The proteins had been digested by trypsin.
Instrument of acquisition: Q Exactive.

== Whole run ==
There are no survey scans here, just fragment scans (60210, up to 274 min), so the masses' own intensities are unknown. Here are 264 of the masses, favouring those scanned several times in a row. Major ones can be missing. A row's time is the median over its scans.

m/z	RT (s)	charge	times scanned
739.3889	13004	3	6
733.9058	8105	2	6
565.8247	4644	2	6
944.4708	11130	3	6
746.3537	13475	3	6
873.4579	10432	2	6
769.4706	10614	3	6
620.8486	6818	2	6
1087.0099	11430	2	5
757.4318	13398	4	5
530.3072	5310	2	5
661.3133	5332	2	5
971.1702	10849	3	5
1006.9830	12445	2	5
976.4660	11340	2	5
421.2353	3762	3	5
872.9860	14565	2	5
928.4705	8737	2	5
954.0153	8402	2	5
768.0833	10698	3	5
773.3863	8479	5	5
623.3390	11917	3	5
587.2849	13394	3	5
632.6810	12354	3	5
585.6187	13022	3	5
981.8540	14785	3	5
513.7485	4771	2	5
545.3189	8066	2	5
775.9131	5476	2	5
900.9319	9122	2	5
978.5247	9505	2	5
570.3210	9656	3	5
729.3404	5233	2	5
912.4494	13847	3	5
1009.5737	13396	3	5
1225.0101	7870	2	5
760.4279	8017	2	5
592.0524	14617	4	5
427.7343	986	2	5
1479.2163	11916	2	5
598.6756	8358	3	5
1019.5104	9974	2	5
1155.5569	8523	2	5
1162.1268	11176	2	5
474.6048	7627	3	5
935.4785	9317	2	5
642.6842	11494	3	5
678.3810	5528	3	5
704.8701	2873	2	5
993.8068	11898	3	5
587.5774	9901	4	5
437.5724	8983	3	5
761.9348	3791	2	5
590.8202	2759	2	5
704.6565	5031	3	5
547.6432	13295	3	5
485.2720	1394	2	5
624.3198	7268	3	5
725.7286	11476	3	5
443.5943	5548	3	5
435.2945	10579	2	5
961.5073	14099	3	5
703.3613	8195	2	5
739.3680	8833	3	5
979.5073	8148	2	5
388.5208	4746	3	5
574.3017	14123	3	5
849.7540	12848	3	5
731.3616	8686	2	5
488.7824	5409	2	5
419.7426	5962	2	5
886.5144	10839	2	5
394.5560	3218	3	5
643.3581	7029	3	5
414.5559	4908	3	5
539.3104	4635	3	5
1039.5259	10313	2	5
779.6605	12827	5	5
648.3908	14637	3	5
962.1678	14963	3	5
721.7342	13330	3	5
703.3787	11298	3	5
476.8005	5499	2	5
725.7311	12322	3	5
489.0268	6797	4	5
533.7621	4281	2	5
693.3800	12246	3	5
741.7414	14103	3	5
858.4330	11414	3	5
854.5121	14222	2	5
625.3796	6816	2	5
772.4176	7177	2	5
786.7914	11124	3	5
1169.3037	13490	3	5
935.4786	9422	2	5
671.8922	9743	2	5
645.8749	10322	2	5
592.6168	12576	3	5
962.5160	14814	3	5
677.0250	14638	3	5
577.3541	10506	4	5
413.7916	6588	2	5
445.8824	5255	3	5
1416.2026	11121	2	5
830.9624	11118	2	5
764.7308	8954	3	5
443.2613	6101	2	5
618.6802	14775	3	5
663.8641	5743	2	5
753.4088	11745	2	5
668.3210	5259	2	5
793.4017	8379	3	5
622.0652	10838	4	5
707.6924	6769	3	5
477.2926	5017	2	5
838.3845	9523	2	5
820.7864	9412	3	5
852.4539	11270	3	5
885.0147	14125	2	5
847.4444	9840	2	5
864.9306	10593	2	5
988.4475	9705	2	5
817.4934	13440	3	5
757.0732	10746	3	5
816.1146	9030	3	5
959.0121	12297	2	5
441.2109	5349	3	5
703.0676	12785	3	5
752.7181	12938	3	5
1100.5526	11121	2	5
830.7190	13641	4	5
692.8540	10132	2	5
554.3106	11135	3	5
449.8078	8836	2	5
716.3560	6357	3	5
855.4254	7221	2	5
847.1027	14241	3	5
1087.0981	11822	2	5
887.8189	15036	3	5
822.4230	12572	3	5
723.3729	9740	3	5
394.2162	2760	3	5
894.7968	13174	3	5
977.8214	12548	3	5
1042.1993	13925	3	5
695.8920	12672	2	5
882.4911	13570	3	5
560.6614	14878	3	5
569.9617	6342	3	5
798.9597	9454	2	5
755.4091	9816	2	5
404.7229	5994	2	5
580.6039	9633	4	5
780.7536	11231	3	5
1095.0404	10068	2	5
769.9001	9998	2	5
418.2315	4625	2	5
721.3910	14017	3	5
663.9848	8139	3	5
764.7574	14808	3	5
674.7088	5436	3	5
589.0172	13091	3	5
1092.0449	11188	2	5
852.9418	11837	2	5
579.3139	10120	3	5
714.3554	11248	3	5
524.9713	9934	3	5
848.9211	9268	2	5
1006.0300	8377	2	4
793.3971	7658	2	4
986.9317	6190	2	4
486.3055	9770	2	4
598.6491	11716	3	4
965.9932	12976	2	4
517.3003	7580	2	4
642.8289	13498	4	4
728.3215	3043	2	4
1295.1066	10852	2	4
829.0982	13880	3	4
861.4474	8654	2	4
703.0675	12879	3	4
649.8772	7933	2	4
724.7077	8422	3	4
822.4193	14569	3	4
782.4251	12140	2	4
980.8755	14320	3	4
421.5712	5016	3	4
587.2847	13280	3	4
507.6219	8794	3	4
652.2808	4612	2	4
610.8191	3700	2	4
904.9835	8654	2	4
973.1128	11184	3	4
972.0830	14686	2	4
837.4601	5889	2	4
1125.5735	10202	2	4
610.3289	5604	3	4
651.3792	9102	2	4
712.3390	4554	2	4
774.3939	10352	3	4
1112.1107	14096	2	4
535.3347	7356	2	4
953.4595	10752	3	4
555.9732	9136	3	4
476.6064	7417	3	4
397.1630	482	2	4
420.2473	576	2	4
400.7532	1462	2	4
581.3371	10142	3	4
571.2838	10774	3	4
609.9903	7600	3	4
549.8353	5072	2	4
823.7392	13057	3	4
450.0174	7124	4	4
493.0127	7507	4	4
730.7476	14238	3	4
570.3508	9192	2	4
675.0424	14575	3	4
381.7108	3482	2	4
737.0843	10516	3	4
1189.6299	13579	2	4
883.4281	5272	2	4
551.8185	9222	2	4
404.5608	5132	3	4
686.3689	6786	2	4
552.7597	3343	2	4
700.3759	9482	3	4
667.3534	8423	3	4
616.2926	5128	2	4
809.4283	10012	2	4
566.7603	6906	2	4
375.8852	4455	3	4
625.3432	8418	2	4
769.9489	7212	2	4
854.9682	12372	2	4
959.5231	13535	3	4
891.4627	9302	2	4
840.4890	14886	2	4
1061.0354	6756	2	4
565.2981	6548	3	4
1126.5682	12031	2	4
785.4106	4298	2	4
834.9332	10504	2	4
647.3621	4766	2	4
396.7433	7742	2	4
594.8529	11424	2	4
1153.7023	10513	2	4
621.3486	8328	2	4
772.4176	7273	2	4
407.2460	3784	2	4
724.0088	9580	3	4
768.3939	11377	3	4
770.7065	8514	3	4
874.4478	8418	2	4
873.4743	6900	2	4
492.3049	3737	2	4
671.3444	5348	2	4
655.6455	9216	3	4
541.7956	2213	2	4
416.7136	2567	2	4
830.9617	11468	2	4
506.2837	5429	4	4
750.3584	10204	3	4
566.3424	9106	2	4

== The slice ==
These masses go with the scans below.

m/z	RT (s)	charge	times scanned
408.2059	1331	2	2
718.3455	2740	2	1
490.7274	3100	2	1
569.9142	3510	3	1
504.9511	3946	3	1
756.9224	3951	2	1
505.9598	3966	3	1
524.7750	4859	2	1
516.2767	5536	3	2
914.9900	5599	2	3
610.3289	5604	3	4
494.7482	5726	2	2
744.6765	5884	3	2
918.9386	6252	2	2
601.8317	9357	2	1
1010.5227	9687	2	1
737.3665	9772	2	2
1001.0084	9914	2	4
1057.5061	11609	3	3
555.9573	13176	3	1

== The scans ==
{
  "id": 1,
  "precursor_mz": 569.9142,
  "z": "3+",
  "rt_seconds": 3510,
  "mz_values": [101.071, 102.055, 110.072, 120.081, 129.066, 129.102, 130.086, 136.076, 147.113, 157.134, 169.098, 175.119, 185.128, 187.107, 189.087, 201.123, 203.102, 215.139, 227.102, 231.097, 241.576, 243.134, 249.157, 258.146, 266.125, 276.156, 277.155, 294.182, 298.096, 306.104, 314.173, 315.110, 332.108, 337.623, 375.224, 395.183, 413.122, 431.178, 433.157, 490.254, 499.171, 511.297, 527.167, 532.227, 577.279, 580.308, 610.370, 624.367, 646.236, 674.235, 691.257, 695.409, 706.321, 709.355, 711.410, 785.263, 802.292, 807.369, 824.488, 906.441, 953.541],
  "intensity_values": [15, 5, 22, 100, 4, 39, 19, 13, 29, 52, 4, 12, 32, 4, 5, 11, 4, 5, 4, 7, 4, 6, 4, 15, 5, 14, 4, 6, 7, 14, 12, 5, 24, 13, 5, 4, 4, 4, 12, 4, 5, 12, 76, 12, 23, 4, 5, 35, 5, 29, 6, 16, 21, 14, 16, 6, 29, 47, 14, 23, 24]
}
Top candidate: unassigned

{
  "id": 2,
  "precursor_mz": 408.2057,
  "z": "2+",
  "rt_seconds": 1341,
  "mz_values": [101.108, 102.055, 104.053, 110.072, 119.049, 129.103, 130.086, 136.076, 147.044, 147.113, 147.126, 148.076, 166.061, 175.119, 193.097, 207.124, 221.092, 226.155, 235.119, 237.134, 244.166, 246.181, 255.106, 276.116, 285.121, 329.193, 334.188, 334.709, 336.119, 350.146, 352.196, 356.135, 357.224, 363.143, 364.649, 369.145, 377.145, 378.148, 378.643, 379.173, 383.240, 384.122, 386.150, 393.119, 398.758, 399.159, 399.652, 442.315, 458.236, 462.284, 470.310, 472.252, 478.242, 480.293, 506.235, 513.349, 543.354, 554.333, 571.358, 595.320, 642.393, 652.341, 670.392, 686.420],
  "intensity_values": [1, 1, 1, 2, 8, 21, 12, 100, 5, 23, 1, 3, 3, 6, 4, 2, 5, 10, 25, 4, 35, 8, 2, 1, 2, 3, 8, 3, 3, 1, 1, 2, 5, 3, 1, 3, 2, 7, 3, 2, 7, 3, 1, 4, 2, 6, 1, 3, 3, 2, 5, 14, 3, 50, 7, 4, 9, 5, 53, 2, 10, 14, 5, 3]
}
Top candidate: YGDPHVK 99%
What each peak is: 101.11 is immonium K | 110.07 is immonium H | 129.10 is y1-H2O+ | 130.09 is y1-NH3+ | 136.08 is immonium Y | 147.11 is y1+ | 193.10 is a2+ | 207.12 is internal-PH-CO | 221.09 is b2+ | 235.12 is internal-PH | 237.13 is internal-HV | 246.18 is y2+ | 334.19 is internal-PHV | 336.12 is b3+ | 350.15 is internal-DPH | 383.24 is y3+ | 462.28 is y4-H2O+ | 480.29 is y4+ | 595.32 is y5+ | 652.34 is y6+

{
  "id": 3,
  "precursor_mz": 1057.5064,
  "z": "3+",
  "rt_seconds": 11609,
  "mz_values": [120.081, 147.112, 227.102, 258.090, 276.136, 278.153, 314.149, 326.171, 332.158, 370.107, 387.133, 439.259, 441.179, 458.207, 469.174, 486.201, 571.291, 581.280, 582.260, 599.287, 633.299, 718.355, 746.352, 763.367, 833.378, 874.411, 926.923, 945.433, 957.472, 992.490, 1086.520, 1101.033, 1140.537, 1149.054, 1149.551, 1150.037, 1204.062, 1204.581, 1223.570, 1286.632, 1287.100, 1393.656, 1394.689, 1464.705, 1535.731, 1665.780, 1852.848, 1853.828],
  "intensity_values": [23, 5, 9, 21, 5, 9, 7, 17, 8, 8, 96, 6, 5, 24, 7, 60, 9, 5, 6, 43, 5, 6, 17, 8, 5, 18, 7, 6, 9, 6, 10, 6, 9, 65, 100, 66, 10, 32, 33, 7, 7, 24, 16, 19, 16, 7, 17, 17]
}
Top candidate: C[Carbamidomethyl]PEVLFQPSFIGMEAAGIHETTYNSIMK 99%
What each peak is: 120.08 is immonium F | 147.11 is y1+ | 227.10 is internal-PE | 258.09 is b2+ | 276.14 is internal-FQ | 278.15 is y2+ | 314.15 is internal-PSF-H2O | 326.17 is internal-PEV | 332.16 is internal-PSF | 387.13 is b3+ | 458.21 is a4+ | 486.20 is b4+ | 571.29 is a5+ | 581.28 is b5-H2O+ | 599.29 is b5+ | 718.36 is a6+ | 746.35 is b6+ | 874.41 is b7+ | 926.92 is y17++ | 957.47 is y8+ | 1086.52 is y9+ | 1140.54 is y21-NH3++ | 1149.05 is y21++ | 1149.55 is b21-NH3++ | 1204.06 is y22-H2O++ | 1204.58 is y22-NH3++ | 1223.57 is y10+ | 1286.63 is y23++ | 1393.66 is y12+ | 1464.71 is y13+ | 1535.73 is y14+ | 1852.85 is y17+

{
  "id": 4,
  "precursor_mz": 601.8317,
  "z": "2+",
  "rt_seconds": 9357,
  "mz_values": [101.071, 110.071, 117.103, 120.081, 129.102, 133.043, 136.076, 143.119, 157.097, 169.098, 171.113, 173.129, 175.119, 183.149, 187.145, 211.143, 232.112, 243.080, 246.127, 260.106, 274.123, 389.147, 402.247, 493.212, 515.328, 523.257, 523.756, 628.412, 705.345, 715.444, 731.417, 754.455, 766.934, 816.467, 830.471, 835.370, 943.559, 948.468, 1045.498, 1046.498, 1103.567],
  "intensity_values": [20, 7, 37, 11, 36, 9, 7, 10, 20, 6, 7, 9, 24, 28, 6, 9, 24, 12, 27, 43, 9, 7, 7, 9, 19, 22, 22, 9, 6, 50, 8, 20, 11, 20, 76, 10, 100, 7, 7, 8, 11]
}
Top candidate: VC[Carbamidomethyl]LDSLLNLR 99%
What each peak is: 133.04 is immonium C(cam) | 175.12 is y1+ | 232.11 is a2+ | 246.13 is internal-C[Carbamidomethyl]L-CO | 260.11 is b2+ | 274.12 is internal-C[Carbamidomethyl]L | 389.15 is internal-C[Carbamidomethyl]LD | 402.25 is y3+ | 515.33 is y4+ | 628.41 is y5+ | 715.44 is y6+ | 830.47 is y7+ | 943.56 is y8+

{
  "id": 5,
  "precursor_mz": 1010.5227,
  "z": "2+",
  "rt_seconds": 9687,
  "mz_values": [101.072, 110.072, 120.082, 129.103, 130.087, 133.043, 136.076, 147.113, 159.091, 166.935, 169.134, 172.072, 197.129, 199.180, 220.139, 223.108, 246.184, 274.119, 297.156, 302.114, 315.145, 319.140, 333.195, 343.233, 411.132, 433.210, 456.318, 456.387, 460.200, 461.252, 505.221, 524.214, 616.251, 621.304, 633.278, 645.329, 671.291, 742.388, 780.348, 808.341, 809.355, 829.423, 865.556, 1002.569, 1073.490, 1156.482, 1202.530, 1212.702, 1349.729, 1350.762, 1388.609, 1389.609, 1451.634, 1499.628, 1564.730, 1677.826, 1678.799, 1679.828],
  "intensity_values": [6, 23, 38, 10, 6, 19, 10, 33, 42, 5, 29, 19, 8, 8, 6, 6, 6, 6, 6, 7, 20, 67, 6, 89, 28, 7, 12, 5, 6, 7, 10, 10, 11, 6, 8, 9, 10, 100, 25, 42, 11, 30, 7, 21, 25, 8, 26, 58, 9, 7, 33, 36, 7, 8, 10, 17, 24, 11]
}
Top candidate: SYC[Carbamidomethyl]LFHPYSPAQLLPVK 99%
What each peak is: 101.07 is immonium Q | 110.07 is immonium H | 120.08 is immonium F | 129.10 is y1-H2O+ | 130.09 is y1-NH3+ | 133.04 is immonium C(cam) | 136.08 is immonium Y | 147.11 is y1+ | 223.11 is a2+ | 246.18 is y2+ | 297.16 is internal-PAQ | 343.23 is y3+ | 411.13 is b3+ | 456.32 is y4+ | 524.21 is b4+ | 671.29 is b5+ | 780.35 is a6+ | 808.34 is b6+ | 865.56 is y8+ | 1212.70 is y11+ | 1451.63 is b12+ | 1564.73 is b13+ | 1677.83 is b14+

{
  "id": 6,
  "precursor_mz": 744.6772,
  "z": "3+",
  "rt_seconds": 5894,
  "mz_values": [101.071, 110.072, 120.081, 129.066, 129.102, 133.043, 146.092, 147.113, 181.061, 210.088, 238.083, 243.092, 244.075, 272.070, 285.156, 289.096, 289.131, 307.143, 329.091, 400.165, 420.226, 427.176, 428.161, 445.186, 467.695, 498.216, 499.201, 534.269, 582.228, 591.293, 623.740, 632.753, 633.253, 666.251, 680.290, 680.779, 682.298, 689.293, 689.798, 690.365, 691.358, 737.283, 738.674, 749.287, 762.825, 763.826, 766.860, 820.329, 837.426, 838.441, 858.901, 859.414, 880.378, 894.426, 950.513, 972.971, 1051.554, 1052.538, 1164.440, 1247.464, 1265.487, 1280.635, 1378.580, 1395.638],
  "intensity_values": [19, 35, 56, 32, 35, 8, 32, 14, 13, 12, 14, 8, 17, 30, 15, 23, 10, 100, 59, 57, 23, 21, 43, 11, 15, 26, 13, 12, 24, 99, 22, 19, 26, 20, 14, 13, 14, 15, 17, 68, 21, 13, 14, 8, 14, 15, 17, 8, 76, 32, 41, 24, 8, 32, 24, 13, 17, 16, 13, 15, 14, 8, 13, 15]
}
Top candidate: QC[Carbamidomethyl]GVAPSHDNDTLFVGNIC[Carbamidomethyl]K 99%
What each peak is: 101.07 is a1+ | 110.07 is immonium H | 120.08 is immonium F | 129.10 is y1-H2O+ | 133.04 is immonium C(cam) | 147.11 is y1+ | 272.07 is b2-NH3+ | 285.16 is internal-GNI | 289.10 is b2+ | 289.13 is y2-H2O+ | 307.14 is y2+ | 329.09 is b3-NH3+ | 420.23 is y3+ | 427.18 is b4-H2O+ | 428.16 is b4-NH3+ | 445.19 is b4+ | 467.70 is b9-H2O++ | 498.22 is b5-H2O+ | 499.20 is b5-NH3+ | 534.27 is y4+ | 582.23 is b11-H2O++ | 591.29 is y5+ | 632.75 is b12-H2O++ | 633.25 is b12-NH3++ | 666.25 is internal-PSHDND | 682.30 is b7-H2O+ | 689.29 is b13-H2O++ | 689.80 is b13-NH3++ | 690.37 is y6+ | 738.67 is parent-H2O+++ | 762.83 is b14-H2O++ | 766.86 is y13++ | 820.33 is b8-NH3+ | 837.43 is y7+ | 858.90 is y15++ | 894.43 is y16++ | 950.51 is y8+ | 1051.55 is y9+ | 1164.44 is b11-NH3+ | 1265.49 is b12-NH3+ | 1280.64 is y11+ | 1378.58 is b13-NH3+ | 1395.64 is y12+

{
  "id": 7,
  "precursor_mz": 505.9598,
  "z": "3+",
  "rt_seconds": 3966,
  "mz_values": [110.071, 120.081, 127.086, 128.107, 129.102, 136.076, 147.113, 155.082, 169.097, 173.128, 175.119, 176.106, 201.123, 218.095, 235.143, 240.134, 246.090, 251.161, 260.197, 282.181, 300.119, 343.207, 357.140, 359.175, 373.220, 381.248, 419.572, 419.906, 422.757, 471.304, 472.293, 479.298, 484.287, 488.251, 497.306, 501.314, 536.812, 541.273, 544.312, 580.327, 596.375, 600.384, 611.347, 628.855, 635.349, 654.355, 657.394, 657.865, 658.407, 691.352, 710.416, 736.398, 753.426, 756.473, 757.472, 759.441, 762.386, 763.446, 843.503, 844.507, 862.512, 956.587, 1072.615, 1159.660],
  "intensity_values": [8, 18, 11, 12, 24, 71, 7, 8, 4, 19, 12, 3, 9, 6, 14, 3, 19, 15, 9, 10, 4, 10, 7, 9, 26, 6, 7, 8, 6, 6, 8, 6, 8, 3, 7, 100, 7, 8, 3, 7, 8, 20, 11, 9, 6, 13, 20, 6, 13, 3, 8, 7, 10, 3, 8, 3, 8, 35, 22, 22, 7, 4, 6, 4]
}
Top candidate: VTGPSDISVSVKPAR as its M+3 isotope 90%
What each peak is: 173.13 is a2+ | 175.12 is y1+ | 201.12 is b2+ | 240.13 is b3-H2O+ | 343.21 is y3+ | 471.30 is y4+ | 657.39 is y6+ | 756.47 is y7+ | 757.47 is y7+ iso1 | 843.50 is y8+ | 844.51 is y8+ iso1 | 956.59 is y9+

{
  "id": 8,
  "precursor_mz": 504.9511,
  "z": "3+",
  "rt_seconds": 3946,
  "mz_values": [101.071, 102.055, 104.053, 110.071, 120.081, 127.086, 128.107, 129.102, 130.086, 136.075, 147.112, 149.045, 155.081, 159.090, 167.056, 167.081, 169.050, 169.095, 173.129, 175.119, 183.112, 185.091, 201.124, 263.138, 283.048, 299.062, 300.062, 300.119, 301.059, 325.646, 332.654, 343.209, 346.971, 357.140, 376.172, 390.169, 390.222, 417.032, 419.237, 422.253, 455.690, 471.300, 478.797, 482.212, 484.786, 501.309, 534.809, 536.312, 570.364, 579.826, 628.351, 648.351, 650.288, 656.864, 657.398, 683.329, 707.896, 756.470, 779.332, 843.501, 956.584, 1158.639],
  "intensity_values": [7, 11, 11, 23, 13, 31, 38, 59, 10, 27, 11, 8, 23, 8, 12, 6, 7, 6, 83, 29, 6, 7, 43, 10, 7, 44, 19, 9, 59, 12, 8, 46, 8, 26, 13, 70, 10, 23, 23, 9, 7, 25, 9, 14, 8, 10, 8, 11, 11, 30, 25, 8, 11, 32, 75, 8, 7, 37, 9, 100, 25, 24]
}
Top candidate: VTGPSDISVSVKPAR 99%
What each peak is: 127.09 is internal-GP-CO | 155.08 is internal-GP | 167.08 is internal-PS-H2O | 169.10 is internal-PA | 173.13 is a2+ | 175.12 is y1+ | 183.11 is b2-H2O+ | 185.09 is internal-PS | 201.12 is b2+ | 300.12 is internal-PSD | 343.21 is y3+ | 357.14 is internal-GPSD | 419.24 is y12+++ | 422.25 is y8++ | 471.30 is y4+ | 478.80 is y9++ | 536.31 is y10++ | 570.36 is y5+ | 579.83 is y11++ | 628.35 is y12++ | 648.35 is y13-NH3++ | 656.86 is y13++ | 657.40 is y6+ | 756.47 is y7+ | 843.50 is y8+ | 956.58 is y9+ | 1158.64 is y11+

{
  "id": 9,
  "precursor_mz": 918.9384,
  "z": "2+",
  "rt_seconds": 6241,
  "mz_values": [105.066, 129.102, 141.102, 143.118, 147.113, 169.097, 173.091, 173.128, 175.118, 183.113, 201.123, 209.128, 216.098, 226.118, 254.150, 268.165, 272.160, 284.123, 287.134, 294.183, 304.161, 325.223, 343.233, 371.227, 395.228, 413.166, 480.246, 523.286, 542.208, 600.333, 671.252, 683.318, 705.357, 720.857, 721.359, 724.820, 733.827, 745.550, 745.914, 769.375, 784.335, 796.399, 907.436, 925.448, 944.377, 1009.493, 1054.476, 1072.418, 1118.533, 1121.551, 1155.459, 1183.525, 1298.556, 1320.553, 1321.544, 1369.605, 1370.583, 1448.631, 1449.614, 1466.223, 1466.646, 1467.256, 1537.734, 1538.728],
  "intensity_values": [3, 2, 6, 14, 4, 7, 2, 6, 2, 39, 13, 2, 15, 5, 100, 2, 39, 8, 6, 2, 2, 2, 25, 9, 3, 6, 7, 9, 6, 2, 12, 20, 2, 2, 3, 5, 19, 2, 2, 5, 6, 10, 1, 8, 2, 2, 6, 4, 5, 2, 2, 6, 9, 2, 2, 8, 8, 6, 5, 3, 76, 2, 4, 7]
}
Top candidate: VTAVPAN[Deamidated]EEEIC[Carbamidomethyl]GATFK 99%
What each peak is: 129.10 is y1-H2O+ | 141.10 is internal-PA-CO | 147.11 is y1+ | 169.10 is internal-PA | 173.09 is internal-TA | 173.13 is a2+ | 183.11 is b2-H2O+ | 201.12 is b2+ | 254.15 is b3-H2O+ | 268.17 is internal-AVP | 272.16 is b3+ | 284.12 is internal-PAN[Deamidated] | 294.18 is y2+ | 343.23 is a4+ | 371.23 is b4+ | 395.23 is y3+ | 413.17 is internal-PAN[Deamidated]E | 523.29 is y5+ | 542.21 is internal-PAN[Deamidated]EE | 671.25 is internal-PAN[Deamidated]EEE | 683.32 is y6+ | 724.82 is y13-H2O++ | 733.83 is y13++ | 796.40 is y7+ | 907.44 is y8-H2O+ | 925.45 is y8+ | 1183.53 is y10+ | 1298.56 is y11+ | 1369.61 is y12+ | 1448.63 is y13-H2O+ | 1449.61 is y13-NH3+ | 1466.65 is y13+

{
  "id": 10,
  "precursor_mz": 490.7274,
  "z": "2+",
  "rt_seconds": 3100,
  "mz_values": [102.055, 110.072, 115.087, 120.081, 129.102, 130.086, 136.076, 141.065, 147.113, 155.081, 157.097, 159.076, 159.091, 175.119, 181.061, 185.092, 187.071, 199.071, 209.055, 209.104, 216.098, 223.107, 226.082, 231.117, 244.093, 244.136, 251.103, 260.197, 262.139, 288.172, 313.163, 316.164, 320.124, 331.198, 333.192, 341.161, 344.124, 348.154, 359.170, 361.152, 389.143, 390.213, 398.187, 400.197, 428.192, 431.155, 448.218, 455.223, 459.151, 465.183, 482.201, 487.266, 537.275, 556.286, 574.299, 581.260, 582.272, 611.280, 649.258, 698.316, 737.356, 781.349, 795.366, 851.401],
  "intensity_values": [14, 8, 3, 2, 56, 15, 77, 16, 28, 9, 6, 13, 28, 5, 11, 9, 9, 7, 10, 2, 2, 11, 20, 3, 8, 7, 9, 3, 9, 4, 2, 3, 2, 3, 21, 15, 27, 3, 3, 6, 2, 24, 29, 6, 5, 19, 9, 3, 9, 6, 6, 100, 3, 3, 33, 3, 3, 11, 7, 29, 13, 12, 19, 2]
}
Top candidate: ENYSPGWK 99%
What each peak is: 102.06 is a1+ | 129.10 is y1-H2O+ | 130.09 is y1-NH3+ | 136.08 is immonium Y | 147.11 is y1+ | 155.08 is internal-PG | 157.10 is internal-SP-CO | 159.09 is immonium W | 185.09 is internal-SP | 216.10 is a2+ | 223.11 is internal-YS-CO | 226.08 is b2-H2O+ | 244.09 is b2+ | 244.14 is y4++ | 251.10 is internal-YS | 316.16 is y2-NH3+ | 333.19 is y2+ | 341.16 is internal-PGW | 348.15 is internal-YSP | 389.14 is b3-H2O+ | 390.21 is y3+ | 428.19 is internal-SPGW | 487.27 is y4+ | 556.29 is y5-H2O+ | 574.30 is y5+ | 737.36 is y6+ | 851.40 is y7+

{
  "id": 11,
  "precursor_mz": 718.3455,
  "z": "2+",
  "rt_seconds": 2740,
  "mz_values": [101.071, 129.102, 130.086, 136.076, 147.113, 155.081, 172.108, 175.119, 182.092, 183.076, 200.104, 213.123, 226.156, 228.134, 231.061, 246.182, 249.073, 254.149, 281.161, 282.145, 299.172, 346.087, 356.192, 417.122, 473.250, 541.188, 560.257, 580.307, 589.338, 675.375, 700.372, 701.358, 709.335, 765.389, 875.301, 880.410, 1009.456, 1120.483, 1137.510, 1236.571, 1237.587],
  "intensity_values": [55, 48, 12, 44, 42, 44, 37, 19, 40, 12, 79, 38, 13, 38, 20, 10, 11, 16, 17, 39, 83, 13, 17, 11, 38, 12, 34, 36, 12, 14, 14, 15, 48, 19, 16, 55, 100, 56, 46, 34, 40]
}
Top candidate: QAVQEDNAGNYVK 99%
What each peak is: 101.07 is a1+ | 129.10 is y1-H2O+ | 130.09 is y1-NH3+ | 136.08 is immonium Y | 147.11 is y1+ | 172.11 is a2+ | 182.09 is b2-H2O+ | 183.08 is b2-NH3+ | 200.10 is b2+ | 228.13 is internal-VQ | 246.18 is y2+ | 281.16 is b3-H2O+ | 282.15 is b3-NH3+ | 299.17 is b3+ | 560.26 is y10-H2O++ | 580.31 is y5+ | 709.34 is parent-H2O++ | 765.39 is y7+ | 880.41 is y8+ | 1009.46 is y9+ | 1120.48 is y10-NH3+ | 1137.51 is y10+ | 1236.57 is y11+

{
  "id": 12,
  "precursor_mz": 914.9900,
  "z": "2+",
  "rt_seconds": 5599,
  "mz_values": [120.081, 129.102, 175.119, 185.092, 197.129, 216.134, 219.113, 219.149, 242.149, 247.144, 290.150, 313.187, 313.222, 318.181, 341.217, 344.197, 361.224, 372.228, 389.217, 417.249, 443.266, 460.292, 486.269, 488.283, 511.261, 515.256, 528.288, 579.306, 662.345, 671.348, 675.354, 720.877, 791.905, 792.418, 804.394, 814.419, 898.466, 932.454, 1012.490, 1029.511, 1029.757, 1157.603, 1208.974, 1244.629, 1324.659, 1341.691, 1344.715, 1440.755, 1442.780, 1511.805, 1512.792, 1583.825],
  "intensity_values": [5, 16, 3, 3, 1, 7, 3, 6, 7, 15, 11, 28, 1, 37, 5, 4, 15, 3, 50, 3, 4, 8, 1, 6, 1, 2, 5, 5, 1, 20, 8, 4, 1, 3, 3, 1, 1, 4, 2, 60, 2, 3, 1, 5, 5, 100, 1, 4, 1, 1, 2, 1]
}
Top candidate: VFAAVPSKPGAEFPNAAR 99%
What each peak is: 120.08 is immonium F | 175.12 is y1+ | 185.09 is internal-PS | 197.13 is internal-VP | 216.13 is internal-SK | 219.11 is internal-FA | 219.15 is a2+ | 242.15 is internal-AAV | 247.14 is b2+ | 290.15 is internal-FAA | 313.19 is internal-PSK | 318.18 is b3+ | 361.22 is a4+ | 389.22 is b4+ | 460.29 is a5+ | 488.28 is b5+ | 511.26 is y5-NH3+ | 515.26 is y10++ | 528.29 is y5+ | 579.31 is y11++ | 662.35 is y13-H2O++ | 671.35 is y13++ | 675.35 is y6+ | 720.88 is y14++ | 792.42 is b16++ | 804.39 is y7+ | 932.45 is y9+ | 1012.49 is y10-NH3+ | 1029.51 is y10+ | 1157.60 is y11+ | 1244.63 is y12+ | 1324.66 is y13-NH3+ | 1341.69 is y13+ | 1440.76 is y14+ | 1511.81 is y15+ | 1512.79 is b15+ | 1583.83 is b16+

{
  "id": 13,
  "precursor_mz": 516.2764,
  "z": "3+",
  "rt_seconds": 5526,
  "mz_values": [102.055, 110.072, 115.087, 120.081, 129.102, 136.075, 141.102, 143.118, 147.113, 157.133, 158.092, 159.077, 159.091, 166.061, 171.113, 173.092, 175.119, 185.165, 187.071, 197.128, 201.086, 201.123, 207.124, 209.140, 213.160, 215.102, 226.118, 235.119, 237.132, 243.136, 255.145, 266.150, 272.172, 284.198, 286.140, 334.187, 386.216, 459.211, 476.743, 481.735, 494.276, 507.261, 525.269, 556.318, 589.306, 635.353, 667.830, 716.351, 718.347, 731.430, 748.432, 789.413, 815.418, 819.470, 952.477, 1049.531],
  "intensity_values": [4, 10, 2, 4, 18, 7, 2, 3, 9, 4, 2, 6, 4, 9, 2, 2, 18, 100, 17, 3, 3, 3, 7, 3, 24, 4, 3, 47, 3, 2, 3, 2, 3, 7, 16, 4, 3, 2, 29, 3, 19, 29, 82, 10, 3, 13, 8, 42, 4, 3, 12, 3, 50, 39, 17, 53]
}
Top candidate: LVDAVPHVC[Carbamidomethyl]GLNPR 99%
What each peak is: 110.07 is immonium H | 143.12 is internal-AV-CO | 158.09 is y1-NH3+ | 159.08 is internal-DA-CO | 171.11 is internal-AV | 175.12 is y1+ | 185.17 is a2+ | 187.07 is internal-DA | 197.13 is internal-VP | 207.12 is internal-PH-CO | 209.14 is internal-HV-CO | 213.16 is b2+ | 215.10 is internal-VD | 235.12 is internal-PH | 237.13 is internal-HV | 255.15 is y2-NH3+ | 272.17 is y2+ | 286.14 is internal-VDA | 334.19 is internal-VPH | 386.22 is y3+ | 476.74 is y8++ | 525.27 is y9++ | 556.32 is y5+ | 667.83 is y12++ | 716.35 is y6+ | 815.42 is y7+ | 952.48 is y8+ | 1049.53 is y9+

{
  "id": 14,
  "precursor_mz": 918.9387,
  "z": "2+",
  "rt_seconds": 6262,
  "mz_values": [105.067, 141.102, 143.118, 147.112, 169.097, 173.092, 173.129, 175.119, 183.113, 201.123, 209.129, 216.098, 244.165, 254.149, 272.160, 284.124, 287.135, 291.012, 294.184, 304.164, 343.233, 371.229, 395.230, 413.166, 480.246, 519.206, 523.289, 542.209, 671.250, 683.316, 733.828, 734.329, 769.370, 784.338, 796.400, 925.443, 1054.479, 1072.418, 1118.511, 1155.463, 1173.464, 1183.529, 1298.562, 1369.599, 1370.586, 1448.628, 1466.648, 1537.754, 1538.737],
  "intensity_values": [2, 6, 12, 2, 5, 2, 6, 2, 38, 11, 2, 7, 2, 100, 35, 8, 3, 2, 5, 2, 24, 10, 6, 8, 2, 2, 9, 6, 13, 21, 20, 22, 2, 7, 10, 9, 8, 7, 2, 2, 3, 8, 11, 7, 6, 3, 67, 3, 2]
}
The same precursor as scan 9 and at about the same time. Shared peaks include that scan's y6+, y7+, y8+, y10+, y11+, y12+, y13+ and y13++.
Top candidate: VTAVPAN[Deamidated]EEEIC[Carbamidomethyl]GATFK 99%
What each peak is: 141.10 is internal-PA-CO | 147.11 is y1+ | 169.10 is internal-PA | 173.09 is internal-TA | 173.13 is a2+ | 183.11 is b2-H2O+ | 201.12 is b2+ | 244.17 is a3+ | 254.15 is b3-H2O+ | 272.16 is b3+ | 284.12 is internal-PAN[Deamidated] | 294.18 is y2+ | 343.23 is a4+ | 371.23 is b4+ | 395.23 is y3+ | 413.17 is internal-PAN[Deamidated]E | 523.29 is y5+ | 542.21 is internal-PAN[Deamidated]EE | 671.25 is internal-PAN[Deamidated]EEE | 683.32 is y6+ | 733.83 is y13++ | 734.33 is y13++ iso1 | 796.40 is y7+ | 925.44 is y8+ | 1054.48 is y9+ | 1183.53 is y10+ | 1298.56 is y11+ | 1369.60 is y12+ | 1448.63 is y13-H2O+ | 1466.65 is y13+

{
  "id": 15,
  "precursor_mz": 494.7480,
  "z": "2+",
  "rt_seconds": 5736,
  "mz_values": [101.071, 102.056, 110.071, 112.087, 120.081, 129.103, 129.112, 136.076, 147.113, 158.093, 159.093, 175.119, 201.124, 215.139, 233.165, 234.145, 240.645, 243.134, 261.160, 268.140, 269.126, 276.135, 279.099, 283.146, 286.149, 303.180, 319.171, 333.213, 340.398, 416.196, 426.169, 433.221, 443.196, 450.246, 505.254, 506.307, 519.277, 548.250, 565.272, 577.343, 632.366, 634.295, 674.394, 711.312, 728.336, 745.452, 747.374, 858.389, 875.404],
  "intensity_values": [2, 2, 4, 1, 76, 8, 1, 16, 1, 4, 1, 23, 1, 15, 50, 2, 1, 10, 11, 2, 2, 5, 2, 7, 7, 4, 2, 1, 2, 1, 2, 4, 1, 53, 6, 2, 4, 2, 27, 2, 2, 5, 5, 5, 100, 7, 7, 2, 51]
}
Top candidate: IFYDFQR 95%
What each peak is: 101.07 is immonium Q | 112.09 is immonium R-NH3 | 120.08 is immonium F | 129.11 is immonium R | 136.08 is immonium Y | 158.09 is y1-NH3+ | 175.12 is y1+ | 233.17 is a2+ | 261.16 is b2+ | 276.14 is internal-FQ | 279.10 is internal-YD | 286.15 is y2-NH3+ | 303.18 is y2+ | 426.17 is internal-FYD | 433.22 is y3-NH3+ | 450.25 is y3+ | 548.25 is y4-NH3+ | 565.27 is y4+ | 711.31 is y5-NH3+ | 728.34 is y5+ | 875.40 is y6+

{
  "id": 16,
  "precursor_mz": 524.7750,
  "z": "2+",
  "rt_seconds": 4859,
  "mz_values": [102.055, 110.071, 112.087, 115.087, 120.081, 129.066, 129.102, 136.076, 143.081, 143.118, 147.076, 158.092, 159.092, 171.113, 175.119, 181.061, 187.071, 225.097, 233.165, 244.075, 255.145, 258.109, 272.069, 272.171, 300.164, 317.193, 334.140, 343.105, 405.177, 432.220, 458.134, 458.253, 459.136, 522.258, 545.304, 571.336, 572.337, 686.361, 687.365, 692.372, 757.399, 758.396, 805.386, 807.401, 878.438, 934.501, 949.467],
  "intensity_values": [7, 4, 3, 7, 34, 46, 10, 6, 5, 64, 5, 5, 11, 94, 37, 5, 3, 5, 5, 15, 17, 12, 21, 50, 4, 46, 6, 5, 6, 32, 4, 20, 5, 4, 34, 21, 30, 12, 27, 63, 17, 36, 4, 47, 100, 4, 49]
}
Top candidate: no reliable match

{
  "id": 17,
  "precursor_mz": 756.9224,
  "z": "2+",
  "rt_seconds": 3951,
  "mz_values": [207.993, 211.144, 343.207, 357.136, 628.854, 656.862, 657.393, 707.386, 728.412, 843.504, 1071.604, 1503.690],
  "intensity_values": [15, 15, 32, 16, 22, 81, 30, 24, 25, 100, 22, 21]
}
The same neutral mass as scan 8, in a different charge state and at about the same time. Shared peaks include scan 8's y3+, y6+, y8+ and y13++.
Top candidate: VTGPSDISVSVKPAR 90%
What each peak is: 343.21 is y3+ | 357.14 is internal-GPSD | 656.86 is y13++ | 657.39 is y6+ | 707.39 is y14++ | 843.50 is y8+ | 1071.60 is y10+

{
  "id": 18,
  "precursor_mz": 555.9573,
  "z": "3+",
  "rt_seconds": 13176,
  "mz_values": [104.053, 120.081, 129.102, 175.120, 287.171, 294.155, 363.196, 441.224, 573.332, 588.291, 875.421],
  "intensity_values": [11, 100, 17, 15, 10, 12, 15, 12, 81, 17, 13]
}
Top candidate: [Carbamyl]-LHFFMVGFAPLTSR 90%
What each peak is: 104.05 is immonium M | 120.08 is immonium F | 129.10 is a1+ | 175.12 is y1+ | 287.17 is y5++ | 294.16 is b2+ | 363.20 is y3+ | 441.22 is b3+ | 573.33 is y5+ | 588.29 is b4+ | 875.42 is b7+

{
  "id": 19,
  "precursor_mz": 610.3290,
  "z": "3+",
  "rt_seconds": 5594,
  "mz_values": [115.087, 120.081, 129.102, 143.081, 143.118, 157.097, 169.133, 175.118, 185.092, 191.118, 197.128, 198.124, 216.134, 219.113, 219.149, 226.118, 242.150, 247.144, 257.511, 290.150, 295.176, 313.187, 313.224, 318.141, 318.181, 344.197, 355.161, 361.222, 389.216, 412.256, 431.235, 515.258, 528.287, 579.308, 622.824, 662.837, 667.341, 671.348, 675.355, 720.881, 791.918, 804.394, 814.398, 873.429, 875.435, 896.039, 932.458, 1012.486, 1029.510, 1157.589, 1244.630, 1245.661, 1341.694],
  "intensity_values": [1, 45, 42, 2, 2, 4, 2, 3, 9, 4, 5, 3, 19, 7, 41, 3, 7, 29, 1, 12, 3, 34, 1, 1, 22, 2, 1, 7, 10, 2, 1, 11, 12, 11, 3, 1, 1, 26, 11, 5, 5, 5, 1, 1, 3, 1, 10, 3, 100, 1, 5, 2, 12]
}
The same neutral mass as scan 12, at another charge and at about the same time. Shared peaks include that scan's y9+, y10+, y10++, y11++, y12+, y13+, y13++ and y14++.
Top candidate: VFAAVPSKPGAEFPNAAR 99%
What each peak is: 115.09 is internal-AA-CO | 120.08 is immonium F | 143.08 is internal-AA | 157.10 is internal-PS-CO | 169.13 is internal-VP-CO | 175.12 is y1+ | 185.09 is internal-PS | 191.12 is internal-FA-CO | 197.13 is internal-VP | 198.12 is internal-SK-H2O | 216.13 is internal-SK | 219.11 is internal-FA | 219.15 is a2+ | 226.12 is internal-PGA | 242.15 is internal-AAV | 247.14 is b2+ | 290.15 is internal-FAA | 295.18 is internal-PSK-H2O | 313.19 is internal-PSK | 318.18 is b3+ | 355.16 is internal-PGAE | 361.22 is a4+ | 389.22 is b4+ | 412.26 is internal-VPSK | 431.24 is y4+ | 515.26 is y10++ | 528.29 is y5+ | 579.31 is y11++ | 622.82 is y12++ | 662.84 is y13-NH3++ | 671.35 is y13++ | 675.36 is y6+ | 720.88 is y14++ | 791.92 is y16++ | 804.39 is y7+ | 875.44 is y8+ | 932.46 is y9+ | 1012.49 is y10-NH3+ | 1029.51 is y10+ | 1244.63 is y12+ | 1341.69 is y13+

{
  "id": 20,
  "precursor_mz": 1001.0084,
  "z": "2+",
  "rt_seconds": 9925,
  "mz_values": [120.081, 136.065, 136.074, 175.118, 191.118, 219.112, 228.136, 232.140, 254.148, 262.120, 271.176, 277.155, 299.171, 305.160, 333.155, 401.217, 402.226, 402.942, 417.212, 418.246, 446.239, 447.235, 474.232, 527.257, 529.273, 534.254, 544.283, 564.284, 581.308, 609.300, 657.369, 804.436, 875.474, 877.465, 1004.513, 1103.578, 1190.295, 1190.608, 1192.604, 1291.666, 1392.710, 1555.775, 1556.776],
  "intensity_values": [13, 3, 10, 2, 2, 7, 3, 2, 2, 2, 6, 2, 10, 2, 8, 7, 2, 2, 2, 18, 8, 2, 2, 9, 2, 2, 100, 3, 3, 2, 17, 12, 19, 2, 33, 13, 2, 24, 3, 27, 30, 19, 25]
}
Top candidate: FAGGLYTTSVEAFIPNTGR 99%
What each peak is: 120.08 is immonium F | 136.07 is immonium Y | 175.12 is y1+ | 191.12 is a2+ | 219.11 is b2+ | 228.14 is internal-GGL | 232.14 is y2+ | 277.16 is internal-LY | 299.17 is internal-AGGL | 305.16 is a4+ | 333.16 is b4+ | 418.25 is a5+ | 446.24 is b5+ | 447.24 is y4+ | 527.26 is y5-NH3+ | 544.28 is y5+ | 581.31 is a6+ | 609.30 is b6+ | 657.37 is y6+ | 804.44 is y7+ | 875.47 is y8+ | 1004.51 is y9+ | 1103.58 is y10+ | 1190.61 is y11+ | 1291.67 is y12+ | 1392.71 is y13+ | 1555.78 is y14+ | 1556.78 is y14+ iso1

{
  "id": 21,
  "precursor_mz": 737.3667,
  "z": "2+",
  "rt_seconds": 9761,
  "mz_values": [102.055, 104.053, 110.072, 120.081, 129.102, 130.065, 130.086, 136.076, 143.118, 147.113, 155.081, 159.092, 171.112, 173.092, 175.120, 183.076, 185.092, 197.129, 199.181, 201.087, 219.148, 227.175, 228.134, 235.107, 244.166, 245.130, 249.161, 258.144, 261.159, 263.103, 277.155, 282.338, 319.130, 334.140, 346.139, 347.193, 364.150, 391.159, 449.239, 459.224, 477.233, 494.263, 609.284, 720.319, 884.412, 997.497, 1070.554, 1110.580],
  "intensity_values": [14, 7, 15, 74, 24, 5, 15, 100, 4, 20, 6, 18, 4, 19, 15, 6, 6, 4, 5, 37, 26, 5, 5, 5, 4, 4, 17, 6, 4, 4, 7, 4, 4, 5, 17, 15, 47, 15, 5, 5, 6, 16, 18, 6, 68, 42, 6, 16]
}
Top candidate: EAYLIFQDFAEK 99%
What each peak is: 102.06 is a1+ | 120.08 is immonium F | 129.10 is y1-H2O+ | 130.09 is y1-NH3+ | 136.08 is immonium Y | 147.11 is y1+ | 173.09 is a2+ | 183.08 is b2-H2O+ | 199.18 is internal-LI-CO | 201.09 is b2+ | 227.18 is internal-LI | 235.11 is internal-AY | 249.16 is internal-YL-CO | 258.14 is y2-H2O+ | 261.16 is internal-IF | 263.10 is internal-DF | 277.16 is internal-YL | 334.14 is internal-DFA | 346.14 is b3-H2O+ | 347.19 is y3+ | 364.15 is b3+ | 391.16 is internal-FQD | 449.24 is a4+ | 459.22 is b4-H2O+ | 477.23 is b4+ | 494.26 is y4+ | 609.28 is y5+ | 720.32 is y6-NH3+ | 884.41 is y7+ | 997.50 is y8+ | 1110.58 is y9+

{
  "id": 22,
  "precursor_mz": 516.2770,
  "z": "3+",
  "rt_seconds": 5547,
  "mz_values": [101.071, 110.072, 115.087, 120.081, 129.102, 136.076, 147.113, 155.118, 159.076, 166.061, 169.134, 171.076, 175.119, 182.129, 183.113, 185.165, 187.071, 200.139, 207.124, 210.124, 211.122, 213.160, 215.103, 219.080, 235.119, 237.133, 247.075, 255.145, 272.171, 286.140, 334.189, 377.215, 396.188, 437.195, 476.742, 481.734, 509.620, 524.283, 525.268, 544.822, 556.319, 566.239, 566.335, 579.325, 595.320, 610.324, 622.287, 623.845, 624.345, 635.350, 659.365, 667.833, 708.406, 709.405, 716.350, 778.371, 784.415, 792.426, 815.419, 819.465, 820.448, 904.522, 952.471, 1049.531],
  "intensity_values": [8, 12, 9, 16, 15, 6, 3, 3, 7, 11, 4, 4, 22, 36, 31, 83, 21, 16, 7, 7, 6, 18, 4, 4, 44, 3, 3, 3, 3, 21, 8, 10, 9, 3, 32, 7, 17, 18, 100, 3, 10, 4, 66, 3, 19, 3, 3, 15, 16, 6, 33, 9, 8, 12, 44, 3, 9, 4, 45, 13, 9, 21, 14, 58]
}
The same precursor as scan 13 and at about the same time. Shared peaks include scan 13's y5+, y6+, y7+, y8+, y8++, y9+, y9++ and y12++.
Top candidate: LVDAVPHVC[Carbamidomethyl]GLNPR 99%
What each peak is: 110.07 is immonium H | 159.08 is internal-DA-CO | 175.12 is y1+ | 185.17 is a2+ | 187.07 is internal-DA | 207.12 is internal-PH-CO | 213.16 is b2+ | 215.10 is internal-VD | 235.12 is internal-PH | 237.13 is internal-HV | 255.15 is y2-NH3+ | 272.17 is y2+ | 286.14 is internal-VDA | 334.19 is internal-VPH | 476.74 is y8++ | 525.27 is y9++ | 556.32 is y5+ | 610.32 is y11++ | 667.83 is y12++ | 716.35 is y6+ | 815.42 is y7+ | 952.47 is y8+ | 1049.53 is y9+

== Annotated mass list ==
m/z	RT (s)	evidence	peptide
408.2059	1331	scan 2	YGDPHVK
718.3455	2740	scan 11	QAVQEDNAGNYVK
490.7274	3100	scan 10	ENYSPGWK
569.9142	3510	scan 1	no label
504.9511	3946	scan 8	VTGPSDISVSVKPAR
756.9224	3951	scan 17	VTGPSDISVSVKPAR
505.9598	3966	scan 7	VTGPSDISVSVKPAR as its M+3 isotope
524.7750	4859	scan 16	no label
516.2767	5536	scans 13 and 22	LVDAVPHVC[Carbamidomethyl]GLNPR
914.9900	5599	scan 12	VFAAVPSKPGAEFPNAAR
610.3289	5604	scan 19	VFAAVPSKPGAEFPNAAR
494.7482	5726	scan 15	IFYDFQR
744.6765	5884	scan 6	QC[Carbamidomethyl]GVAPSHDNDTLFVGNIC[Carbamidomethyl]K
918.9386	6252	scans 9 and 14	VTAVPAN[Deamidated]EEEIC[Carbamidomethyl]GATFK
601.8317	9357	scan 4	VC[Carbamidomethyl]LDSLLNLR
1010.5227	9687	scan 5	SYC[Carbamidomethyl]LFHPYSPAQLLPVK
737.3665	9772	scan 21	EAYLIFQDFAEK
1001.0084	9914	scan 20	FAGGLYTTSVEAFIPNTGR
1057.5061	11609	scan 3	C[Carbamidomethyl]PEVLFQPSFIGMEAAGIHETTYNSIMK
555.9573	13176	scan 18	[Carbamyl]-LHFFMVGFAPLTSR